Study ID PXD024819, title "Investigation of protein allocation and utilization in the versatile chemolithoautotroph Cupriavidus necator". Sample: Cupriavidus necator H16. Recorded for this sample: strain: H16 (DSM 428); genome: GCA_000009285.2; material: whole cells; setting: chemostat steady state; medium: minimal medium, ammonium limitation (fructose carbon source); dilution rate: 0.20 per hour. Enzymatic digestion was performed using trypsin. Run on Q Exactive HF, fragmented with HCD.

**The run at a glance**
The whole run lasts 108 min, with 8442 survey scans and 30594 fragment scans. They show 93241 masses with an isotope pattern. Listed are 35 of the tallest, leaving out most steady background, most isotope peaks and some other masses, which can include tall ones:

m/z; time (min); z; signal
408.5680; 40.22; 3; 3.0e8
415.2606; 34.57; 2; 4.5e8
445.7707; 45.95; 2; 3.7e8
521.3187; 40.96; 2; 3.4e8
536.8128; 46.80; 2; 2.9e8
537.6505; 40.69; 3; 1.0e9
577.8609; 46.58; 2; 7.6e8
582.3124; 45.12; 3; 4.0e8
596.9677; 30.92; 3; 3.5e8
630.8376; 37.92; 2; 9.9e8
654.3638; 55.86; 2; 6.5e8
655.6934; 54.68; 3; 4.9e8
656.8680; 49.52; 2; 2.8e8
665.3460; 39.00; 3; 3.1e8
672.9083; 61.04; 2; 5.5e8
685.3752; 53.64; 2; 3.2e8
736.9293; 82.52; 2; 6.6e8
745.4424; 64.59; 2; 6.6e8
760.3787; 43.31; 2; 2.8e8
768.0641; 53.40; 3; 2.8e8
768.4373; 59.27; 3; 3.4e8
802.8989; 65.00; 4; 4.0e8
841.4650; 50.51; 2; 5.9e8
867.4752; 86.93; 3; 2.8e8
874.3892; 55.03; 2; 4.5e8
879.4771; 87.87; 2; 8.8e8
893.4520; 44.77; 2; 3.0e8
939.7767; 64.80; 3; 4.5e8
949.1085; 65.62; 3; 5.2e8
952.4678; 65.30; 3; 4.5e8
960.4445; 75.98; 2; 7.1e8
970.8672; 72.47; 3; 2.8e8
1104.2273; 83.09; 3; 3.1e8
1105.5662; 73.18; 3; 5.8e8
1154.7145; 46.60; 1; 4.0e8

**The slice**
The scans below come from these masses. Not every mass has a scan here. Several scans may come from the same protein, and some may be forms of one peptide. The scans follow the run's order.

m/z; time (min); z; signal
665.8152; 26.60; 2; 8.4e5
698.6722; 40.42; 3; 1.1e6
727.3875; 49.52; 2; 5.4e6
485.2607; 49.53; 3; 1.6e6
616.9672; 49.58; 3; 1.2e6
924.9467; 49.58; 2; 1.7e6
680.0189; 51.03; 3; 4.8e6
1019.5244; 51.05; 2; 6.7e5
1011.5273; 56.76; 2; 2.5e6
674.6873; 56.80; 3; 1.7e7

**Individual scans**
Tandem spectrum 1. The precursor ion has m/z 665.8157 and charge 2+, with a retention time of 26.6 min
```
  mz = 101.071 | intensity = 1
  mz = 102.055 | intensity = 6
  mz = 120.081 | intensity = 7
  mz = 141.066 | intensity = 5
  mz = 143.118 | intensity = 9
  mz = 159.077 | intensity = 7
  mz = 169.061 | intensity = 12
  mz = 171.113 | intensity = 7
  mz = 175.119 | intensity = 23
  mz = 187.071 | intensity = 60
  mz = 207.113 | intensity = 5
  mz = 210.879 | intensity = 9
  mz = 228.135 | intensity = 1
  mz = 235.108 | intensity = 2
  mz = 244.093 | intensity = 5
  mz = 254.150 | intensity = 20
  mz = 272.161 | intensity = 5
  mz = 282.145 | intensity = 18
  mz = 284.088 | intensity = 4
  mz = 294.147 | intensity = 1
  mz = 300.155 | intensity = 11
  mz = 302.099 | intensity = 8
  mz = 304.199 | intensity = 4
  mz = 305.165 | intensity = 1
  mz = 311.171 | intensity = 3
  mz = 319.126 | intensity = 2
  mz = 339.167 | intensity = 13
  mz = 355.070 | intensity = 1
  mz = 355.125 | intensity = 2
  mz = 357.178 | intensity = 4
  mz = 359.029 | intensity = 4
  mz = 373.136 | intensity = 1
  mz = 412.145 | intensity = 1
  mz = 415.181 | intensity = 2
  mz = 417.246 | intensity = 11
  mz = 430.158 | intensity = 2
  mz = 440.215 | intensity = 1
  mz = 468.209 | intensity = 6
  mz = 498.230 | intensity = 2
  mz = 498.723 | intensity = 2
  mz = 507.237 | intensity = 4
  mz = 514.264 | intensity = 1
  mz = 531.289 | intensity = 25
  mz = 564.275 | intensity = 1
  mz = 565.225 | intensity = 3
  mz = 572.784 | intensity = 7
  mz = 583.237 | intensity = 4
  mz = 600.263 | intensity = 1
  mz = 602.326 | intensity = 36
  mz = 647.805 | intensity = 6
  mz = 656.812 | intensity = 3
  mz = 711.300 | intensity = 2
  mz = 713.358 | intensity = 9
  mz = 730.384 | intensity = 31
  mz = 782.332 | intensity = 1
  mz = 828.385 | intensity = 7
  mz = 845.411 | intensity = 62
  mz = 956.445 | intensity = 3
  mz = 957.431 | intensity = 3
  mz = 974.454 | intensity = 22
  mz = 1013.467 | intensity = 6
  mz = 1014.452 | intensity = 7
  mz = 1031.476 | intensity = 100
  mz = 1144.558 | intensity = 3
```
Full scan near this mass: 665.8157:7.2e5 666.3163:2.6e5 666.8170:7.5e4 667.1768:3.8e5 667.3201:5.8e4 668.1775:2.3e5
Candidates:
1. EGIGEDQANLER [secure, 99%]
Peak annotations:
immonium Q 101.071
a1 102.055
internal GI-CO 143.118
a2 159.077
b2-H2O 169.061
internal GI 171.113
y1 175.119
b2 187.071
internal NL 228.135
internal DQ 244.093
a3 272.161
b3-H2O 282.145
internal GED-H2O 284.088
b3 300.155
internal GED 302.099
b4-H2O 339.167
internal EDQ-H2O 355.125
b4 357.178
internal EDQ 373.136
internal IGED 415.181
y3 417.246
internal GEDQ 430.158
b5-H2O 468.209
y9-H2O++ 507.237
y4-NH3 514.264
y4 531.289
y10-NH3++ 564.275
y10++ 572.784
b6-H2O 583.237
y5 602.326
p-H2O++ 656.812
b7-H2O 711.300
y6-NH3 713.358
y6 730.384
b8-H2O 782.332
y7-NH3 828.385
y7 845.411
y8-H2O 956.445
y8-NH3 957.431
y8 974.454
y9-H2O 1013.467
y9-NH3 1014.452
y9 1031.476
y10 1144.558

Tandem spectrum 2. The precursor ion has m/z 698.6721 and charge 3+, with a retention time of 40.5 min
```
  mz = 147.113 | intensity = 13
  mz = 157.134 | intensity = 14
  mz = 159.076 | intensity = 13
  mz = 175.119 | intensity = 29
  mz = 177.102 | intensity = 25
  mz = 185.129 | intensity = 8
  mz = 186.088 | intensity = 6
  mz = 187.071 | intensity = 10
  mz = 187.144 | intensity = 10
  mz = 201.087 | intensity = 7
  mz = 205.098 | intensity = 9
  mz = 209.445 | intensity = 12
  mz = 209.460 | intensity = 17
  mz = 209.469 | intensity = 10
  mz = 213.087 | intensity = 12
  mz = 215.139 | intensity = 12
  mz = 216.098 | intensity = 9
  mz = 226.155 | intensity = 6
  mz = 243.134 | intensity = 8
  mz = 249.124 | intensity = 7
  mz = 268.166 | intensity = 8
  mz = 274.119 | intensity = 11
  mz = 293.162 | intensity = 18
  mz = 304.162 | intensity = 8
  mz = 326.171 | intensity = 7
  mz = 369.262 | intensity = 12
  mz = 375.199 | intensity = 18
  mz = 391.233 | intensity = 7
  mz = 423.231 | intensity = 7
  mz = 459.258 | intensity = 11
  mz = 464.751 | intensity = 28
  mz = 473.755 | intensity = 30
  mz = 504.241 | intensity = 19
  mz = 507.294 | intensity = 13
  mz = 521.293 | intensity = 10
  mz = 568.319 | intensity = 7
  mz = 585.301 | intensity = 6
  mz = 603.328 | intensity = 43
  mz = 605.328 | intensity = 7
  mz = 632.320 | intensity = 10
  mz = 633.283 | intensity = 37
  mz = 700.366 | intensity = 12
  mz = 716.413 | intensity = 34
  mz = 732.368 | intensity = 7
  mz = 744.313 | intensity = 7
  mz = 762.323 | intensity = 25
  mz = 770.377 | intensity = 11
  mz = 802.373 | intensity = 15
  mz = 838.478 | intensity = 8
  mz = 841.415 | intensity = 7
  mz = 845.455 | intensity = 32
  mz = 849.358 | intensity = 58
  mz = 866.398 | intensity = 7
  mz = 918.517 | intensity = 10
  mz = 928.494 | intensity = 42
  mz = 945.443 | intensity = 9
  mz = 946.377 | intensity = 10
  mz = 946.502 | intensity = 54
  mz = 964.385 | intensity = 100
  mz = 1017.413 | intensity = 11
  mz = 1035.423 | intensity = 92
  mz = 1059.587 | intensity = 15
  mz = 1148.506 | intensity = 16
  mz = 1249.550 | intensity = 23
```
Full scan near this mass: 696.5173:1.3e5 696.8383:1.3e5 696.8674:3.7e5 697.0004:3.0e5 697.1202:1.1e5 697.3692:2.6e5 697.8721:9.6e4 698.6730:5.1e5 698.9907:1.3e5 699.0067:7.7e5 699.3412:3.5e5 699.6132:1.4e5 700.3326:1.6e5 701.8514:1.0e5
Candidates:
1. RVLSM(ox)LETLADSEEEAER [secure, 99%]
Peak annotations:
internal LA-CO 157.134
internal AD-CO 159.076
y1 175.119
internal LA 185.129
internal AD 187.071
internal TL-CO 187.144
internal EA 201.087
internal TL 215.139
internal LE 243.134
b5-H2O++ 293.162
y2 304.162
b3 369.262
y3 375.199
b7++ 423.231
b8-H2O++ 464.751
b8++ 473.755
y4 504.241
b9-H2O++ 521.293
b5 603.328
y5 633.283
b6 716.413
y6-H2O 744.313
y6 762.323
b7 845.455
y7 849.358
b8-H2O 928.494
y8-H2O 946.377
b8 946.502
y8 964.385
y9-H2O 1017.413
y9 1035.423
b9 1059.587
y10 1148.506
y11 1249.550

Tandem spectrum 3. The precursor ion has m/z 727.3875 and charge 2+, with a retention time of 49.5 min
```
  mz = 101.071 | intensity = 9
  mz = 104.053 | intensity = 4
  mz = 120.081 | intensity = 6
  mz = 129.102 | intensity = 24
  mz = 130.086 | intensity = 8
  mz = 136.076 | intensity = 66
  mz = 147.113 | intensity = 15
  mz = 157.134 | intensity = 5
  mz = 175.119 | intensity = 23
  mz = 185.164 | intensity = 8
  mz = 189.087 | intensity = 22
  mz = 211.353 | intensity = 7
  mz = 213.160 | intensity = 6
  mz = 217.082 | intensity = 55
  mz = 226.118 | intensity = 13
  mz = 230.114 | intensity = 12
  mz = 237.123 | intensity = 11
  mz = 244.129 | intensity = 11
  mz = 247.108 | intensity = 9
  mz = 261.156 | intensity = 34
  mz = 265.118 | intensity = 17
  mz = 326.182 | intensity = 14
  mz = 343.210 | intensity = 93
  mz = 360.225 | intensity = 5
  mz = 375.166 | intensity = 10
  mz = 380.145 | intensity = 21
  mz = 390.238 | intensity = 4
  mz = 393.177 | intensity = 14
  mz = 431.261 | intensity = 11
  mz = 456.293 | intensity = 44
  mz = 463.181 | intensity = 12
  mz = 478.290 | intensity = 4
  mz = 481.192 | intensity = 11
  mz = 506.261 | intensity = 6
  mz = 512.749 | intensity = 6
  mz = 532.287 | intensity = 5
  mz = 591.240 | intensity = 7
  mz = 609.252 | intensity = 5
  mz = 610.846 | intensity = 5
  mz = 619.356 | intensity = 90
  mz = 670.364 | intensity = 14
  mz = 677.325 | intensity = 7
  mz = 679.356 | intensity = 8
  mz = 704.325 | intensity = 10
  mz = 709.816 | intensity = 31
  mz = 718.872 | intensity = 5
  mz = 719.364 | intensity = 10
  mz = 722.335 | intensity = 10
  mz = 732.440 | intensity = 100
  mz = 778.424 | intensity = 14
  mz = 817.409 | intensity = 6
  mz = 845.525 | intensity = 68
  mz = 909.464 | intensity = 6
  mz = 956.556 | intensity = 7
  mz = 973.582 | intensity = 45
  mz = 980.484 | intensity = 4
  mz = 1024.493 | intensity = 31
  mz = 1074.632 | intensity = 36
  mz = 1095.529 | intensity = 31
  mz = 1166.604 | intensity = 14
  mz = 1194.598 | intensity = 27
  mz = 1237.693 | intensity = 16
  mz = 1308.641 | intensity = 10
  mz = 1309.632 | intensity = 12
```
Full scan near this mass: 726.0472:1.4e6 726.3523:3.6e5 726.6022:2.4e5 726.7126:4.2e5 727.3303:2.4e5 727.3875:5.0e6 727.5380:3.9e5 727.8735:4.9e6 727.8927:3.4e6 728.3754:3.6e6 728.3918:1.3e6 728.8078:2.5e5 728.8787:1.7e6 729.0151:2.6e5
Candidates:
1. SEYTQLLYIPAR [secure, 99%]
Peak annotations:
immonium Q 101.071
immonium Y 136.076
y1 175.119
a2 189.087
b2 217.082
internal TQ 230.114
internal YT-CO 237.123
internal YT-H2O 247.108
internal YT 265.118
y3-NH3 326.182
y3 343.210
internal YTQ-H2O 375.166
b3 380.145
internal LLY 390.238
internal YTQ 393.177
y4 456.293
b4-H2O 463.181
b4 481.192
internal YTQL 506.261
b5-H2O 591.240
b5 609.252
y5 619.356
b6-H2O 704.325
p-NH3++ 718.872
b6 722.335
y6 732.440
b7-H2O 817.409
y7 845.525
y8-NH3 956.556
y8 973.582
y9 1074.632
y10 1237.693
Looks chimeric with: DRFLFVMDAVNK, charge 2, m/z 727.88; its peaks: y1 147.113, y2 261.156, y3 360.225, y4 431.261, b4 532.287, y6 677.325, b5 679.356, b6 778.424, b7 909.464, b8 1024.493, b9 1095.529, b10 1194.598, b11 1308.641

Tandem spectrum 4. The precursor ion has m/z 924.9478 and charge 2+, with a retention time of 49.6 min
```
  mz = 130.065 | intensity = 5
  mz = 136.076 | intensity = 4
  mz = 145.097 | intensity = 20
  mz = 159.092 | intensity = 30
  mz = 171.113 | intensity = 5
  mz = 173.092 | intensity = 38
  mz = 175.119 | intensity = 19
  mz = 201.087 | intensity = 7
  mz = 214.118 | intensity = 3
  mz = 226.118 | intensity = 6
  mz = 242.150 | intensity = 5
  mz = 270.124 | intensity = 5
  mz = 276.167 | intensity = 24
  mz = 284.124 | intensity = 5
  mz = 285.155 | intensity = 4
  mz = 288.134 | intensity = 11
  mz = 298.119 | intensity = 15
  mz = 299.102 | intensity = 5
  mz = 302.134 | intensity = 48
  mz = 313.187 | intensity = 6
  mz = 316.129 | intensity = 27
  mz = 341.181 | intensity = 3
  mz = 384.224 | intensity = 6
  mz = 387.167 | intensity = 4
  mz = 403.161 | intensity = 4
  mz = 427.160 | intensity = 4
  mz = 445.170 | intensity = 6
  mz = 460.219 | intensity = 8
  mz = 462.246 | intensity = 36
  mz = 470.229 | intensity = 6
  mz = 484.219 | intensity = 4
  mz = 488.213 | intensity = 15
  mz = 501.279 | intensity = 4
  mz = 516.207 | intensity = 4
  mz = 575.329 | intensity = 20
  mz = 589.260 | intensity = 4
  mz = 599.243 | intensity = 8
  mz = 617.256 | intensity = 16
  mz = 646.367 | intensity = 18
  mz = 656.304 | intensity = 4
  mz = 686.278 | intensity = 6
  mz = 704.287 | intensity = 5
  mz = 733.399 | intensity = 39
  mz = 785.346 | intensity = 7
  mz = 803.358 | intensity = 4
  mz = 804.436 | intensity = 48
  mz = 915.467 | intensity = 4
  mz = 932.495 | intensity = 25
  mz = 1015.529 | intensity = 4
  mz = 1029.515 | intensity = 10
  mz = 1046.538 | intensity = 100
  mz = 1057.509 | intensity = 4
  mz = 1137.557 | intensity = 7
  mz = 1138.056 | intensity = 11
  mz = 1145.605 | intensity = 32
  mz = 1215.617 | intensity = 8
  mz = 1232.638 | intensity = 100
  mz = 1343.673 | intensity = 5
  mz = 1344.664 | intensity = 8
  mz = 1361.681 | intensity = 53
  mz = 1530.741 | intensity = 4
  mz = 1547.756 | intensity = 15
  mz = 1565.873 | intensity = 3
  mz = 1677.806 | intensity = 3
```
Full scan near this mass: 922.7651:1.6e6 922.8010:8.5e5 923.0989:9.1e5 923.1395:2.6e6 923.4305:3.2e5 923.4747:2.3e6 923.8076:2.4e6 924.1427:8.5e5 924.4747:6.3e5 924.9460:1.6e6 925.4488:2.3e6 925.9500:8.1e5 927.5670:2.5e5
Candidates:
1. TAEWESVNQASALWTR [secure, 99%]
Peak annotations:
a2 145.097
immonium W 159.092
b2 173.092
y1 175.119
internal AE 201.087
internal VN 214.118
internal WT-H2O 270.124
y2 276.167
b3-H2O 284.124
internal WT 288.134
internal EW-H2O 298.119
b3 302.134
internal EW 316.129
internal AEW 387.167
internal WES 403.161
internal EWE-H2O 427.160
internal EWE 445.170
a4 460.219
y3 462.246
b4 488.213
internal AEWE 516.207
y4 575.329
a5 589.260
b5-H2O 599.243
b5 617.256
y5 646.367
b6-H2O 686.278
b6 704.287
y6 733.399
b7-H2O 785.346
b7 803.358
y7 804.436
y8-NH3 915.467
y8 932.495
y9-NH3 1029.515
y9 1046.538
y10 1145.605
y11-NH3 1215.617
y11 1232.638
y12-H2O 1343.673
y12-NH3 1344.664
y12 1361.681
y13-NH3 1530.741
y13 1547.756

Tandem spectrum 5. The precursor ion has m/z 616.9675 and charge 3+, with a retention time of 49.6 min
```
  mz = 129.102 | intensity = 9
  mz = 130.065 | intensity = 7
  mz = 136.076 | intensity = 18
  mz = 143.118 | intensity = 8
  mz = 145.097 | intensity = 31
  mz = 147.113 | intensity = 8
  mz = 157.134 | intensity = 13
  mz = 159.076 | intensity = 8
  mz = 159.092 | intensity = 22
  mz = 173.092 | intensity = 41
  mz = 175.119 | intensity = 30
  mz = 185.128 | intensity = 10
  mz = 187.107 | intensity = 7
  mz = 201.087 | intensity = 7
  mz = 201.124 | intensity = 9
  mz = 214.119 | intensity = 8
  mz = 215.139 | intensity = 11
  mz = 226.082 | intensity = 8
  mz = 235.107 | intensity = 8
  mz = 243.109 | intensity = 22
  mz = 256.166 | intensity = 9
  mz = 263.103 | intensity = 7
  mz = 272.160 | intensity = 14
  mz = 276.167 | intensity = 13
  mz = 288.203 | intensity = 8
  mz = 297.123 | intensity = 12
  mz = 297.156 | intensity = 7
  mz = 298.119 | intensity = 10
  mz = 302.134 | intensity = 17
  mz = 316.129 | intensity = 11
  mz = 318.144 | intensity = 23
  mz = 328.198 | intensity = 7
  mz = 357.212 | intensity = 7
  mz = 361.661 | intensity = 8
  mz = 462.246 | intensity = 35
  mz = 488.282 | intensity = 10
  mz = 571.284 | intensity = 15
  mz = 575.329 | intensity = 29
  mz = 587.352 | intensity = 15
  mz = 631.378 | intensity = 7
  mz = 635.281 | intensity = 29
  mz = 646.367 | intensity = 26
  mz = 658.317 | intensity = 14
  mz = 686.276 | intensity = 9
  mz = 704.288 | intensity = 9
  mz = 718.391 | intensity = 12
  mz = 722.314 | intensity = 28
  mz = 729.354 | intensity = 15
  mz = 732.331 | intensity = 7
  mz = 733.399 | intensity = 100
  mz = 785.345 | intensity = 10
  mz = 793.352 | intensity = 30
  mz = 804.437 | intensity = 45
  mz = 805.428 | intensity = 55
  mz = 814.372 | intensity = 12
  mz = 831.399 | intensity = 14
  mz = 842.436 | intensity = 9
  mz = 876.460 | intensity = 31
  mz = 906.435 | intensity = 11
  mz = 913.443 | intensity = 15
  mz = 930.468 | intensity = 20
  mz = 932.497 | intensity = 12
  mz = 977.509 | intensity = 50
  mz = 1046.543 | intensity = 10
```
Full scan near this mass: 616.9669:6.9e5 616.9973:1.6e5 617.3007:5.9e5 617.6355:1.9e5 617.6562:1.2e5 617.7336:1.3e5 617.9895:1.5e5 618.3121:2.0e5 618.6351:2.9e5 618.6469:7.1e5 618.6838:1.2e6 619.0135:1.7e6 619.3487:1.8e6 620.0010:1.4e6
Same neutral mass as scan 4, at another charge and at about the same time. Recurring here: that scan's y2, y3, y4, y5, y6, y7, y8 and y9.
Candidates:
1. TAEWESVNQASALWTR [secure, 99%]
Peak annotations:
a2 145.097
immonium W 159.092
b2 173.092
y1 175.119
internal SAL 272.160
y2 276.167
b3 302.134
y3 462.246
y4 575.329
y5 646.367
b6-H2O 686.276
b6 704.288
y6 733.399
b7-H2O 785.345
y7 804.437
y8 932.497
y9 1046.543

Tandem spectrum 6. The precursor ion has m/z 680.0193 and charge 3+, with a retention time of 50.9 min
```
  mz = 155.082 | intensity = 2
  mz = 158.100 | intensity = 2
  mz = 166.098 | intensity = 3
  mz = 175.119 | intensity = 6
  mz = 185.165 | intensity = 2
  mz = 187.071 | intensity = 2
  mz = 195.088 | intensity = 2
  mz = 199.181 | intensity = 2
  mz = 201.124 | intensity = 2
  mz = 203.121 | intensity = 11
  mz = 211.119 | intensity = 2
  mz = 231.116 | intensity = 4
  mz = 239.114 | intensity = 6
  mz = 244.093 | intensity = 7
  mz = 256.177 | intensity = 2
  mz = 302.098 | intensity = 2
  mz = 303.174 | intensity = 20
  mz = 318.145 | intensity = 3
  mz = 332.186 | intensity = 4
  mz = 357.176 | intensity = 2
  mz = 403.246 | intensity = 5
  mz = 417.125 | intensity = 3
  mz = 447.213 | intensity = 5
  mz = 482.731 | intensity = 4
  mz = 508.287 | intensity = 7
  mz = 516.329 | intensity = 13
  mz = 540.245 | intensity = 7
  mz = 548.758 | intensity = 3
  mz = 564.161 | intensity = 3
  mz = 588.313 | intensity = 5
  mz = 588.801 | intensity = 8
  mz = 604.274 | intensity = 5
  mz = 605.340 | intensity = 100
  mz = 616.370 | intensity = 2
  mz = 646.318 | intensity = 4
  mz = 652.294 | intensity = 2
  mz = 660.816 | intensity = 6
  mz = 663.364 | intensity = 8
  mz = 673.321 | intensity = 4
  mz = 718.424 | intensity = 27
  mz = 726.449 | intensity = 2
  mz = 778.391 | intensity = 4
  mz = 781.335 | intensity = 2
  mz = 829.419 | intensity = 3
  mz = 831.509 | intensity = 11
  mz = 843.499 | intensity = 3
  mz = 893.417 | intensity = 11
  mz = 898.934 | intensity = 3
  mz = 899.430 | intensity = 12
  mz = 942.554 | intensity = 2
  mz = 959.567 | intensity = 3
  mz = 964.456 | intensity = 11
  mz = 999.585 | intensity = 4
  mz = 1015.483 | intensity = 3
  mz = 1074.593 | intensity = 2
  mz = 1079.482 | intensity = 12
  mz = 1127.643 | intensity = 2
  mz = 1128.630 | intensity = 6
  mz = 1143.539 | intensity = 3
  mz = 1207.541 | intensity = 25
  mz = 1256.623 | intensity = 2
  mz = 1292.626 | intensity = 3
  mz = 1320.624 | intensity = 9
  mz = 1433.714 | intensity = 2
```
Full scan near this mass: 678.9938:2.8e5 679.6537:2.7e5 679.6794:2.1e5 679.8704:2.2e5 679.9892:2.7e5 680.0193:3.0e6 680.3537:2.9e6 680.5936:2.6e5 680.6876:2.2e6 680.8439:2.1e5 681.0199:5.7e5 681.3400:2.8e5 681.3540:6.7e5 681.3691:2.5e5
Candidates:
1. RVFIM(ox)DDADQLLPGYLR [secure, 99%]
Peak annotations:
internal PG 155.082
y1 175.119
internal DA 187.071
internal DQ 244.093
b2 256.177
internal DDA 302.098
y5++ 303.174
internal PGY 318.145
b5++ 332.186
internal DQL 357.176
b3 403.246
internal DDAD 417.125
b7++ 447.213
b8++ 482.731
y4 508.287
b4 516.329
b9++ 540.245
y5-NH3 588.313
b10++ 604.274
y5 605.340
b11++ 660.816
b5 663.364
y6 718.424
b6 778.391
b7-CH4SO 829.419
y7 831.509
b7 893.417
y8 959.567
b8 964.456
b9-CH4SO 1015.483
y9 1074.593
b9 1079.482
b10-CH4SO 1143.539
b10 1207.541
b11-CH4SO 1256.623
a11 1292.626
b11 1320.624
b12 1433.714

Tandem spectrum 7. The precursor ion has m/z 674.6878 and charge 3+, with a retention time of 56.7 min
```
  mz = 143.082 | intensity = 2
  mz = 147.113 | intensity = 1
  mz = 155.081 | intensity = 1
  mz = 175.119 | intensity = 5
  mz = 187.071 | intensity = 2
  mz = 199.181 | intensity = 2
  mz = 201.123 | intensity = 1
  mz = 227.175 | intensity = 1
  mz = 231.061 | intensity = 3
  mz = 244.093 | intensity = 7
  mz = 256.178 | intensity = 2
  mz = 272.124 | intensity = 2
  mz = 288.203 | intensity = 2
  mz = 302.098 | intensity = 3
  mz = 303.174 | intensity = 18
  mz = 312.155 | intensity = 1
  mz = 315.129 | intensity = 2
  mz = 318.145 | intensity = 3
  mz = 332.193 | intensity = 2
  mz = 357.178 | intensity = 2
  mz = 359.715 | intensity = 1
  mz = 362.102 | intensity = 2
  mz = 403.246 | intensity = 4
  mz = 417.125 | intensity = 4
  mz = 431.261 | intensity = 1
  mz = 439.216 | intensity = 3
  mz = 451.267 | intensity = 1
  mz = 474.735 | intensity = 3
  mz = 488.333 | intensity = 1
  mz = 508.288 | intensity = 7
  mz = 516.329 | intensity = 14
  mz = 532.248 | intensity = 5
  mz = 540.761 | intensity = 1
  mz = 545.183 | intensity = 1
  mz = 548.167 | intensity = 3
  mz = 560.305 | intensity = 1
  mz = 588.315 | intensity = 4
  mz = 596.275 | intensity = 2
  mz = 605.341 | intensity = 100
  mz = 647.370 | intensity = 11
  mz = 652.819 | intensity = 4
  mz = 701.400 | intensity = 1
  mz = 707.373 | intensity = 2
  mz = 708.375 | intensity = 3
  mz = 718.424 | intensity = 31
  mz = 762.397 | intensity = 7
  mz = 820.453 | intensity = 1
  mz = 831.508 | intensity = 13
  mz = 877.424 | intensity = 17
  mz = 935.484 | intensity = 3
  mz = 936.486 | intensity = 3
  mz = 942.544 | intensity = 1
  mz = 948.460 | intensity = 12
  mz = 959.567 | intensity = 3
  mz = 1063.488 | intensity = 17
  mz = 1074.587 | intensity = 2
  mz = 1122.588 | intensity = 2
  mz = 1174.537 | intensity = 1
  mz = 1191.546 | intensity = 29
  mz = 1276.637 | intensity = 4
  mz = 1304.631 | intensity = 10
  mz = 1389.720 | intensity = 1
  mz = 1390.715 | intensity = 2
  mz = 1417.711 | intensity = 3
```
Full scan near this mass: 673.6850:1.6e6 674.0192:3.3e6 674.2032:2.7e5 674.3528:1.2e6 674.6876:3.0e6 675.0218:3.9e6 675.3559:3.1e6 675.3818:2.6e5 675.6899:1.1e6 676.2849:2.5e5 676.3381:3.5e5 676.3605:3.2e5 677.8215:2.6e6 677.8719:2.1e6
Relative to scan 6, the neutral mass is about 15.99 Da lighter. The peaks in common include scan 6's y1, y4, y5, y5++, y6, y7, y8 and y9. Shifted by that mass, divided by the ion's charge: that scan's b5 to 647.370, b6 to 762.397, b7 to 877.424, b7++ to 439.216, b8 to 948.460.
Candidates:
1. RVFIMDDADQLLPGYLR [secure, 99%]
Peak annotations:
internal PG 155.081
y1 175.119
internal DA 187.071
internal LL-CO 199.181
internal LL 227.175
internal DD 231.061
internal DQ 244.093
b2 256.178
y2 288.203
internal DDA 302.098
y5++ 303.174
internal ADQ 315.129
internal PGY 318.145
internal DQL 357.178
y6++ 359.715
internal MDD 362.102
b3 403.246
internal DDAD 417.125
b7++ 439.216
y3 451.267
b8++ 474.735
a4 488.333
y4 508.288
b4 516.329
b9++ 532.248
y5-NH3 588.315
b10++ 596.275
y5 605.341
b5 647.370
b11++ 652.819
y6-NH3 701.400
y6 718.424
b6 762.397
y7 831.508
b7 877.424
y8-NH3 942.544
b8 948.460
y8 959.567
b9 1063.488
y9 1074.587
b10 1191.546
a11 1276.637
b11 1304.631
a12 1389.720
a12 M+1 1390.715
b12 1417.711
Looks chimeric with: AAELQAGGSLSVDLFEVGQK, charge 3, m/z 673.68; its peaks: b2 143.082, y1 147.113, b3 272.124, y3 332.193, y4 431.261, y5 560.305, y6 707.373, y7 820.453, y8 935.484

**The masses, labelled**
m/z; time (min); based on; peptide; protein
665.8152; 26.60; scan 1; EGIGEDQANLER; htpG
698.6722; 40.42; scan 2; RVLSM(ox)LETLADSEEEAER; htpG
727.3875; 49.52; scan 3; SEYTQLLYIPAR; htpG
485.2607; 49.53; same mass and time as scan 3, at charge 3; SEYTQLLYIPAR; htpG
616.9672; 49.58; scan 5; TAEWESVNQASALWTR; htpG
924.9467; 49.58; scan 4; TAEWESVNQASALWTR; htpG
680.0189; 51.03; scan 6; RVFIM(ox)DDADQLLPGYLR; htpG
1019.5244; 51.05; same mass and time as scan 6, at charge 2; RVFIM(ox)DDADQLLPGYLR; htpG
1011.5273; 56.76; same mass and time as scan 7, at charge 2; RVFIMDDADQLLPGYLR; htpG
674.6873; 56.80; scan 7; RVFIMDDADQLLPGYLR; htpG

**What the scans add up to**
- Scans 1, 2, 3, 4, 5, 6 and 7: 5 peptides of Chaperone protein HtpG (htpG, Q0K8D7). These scans cover residues 226-241, 277-288, 308-324, 360-377 and 393-404 of its 633 residues.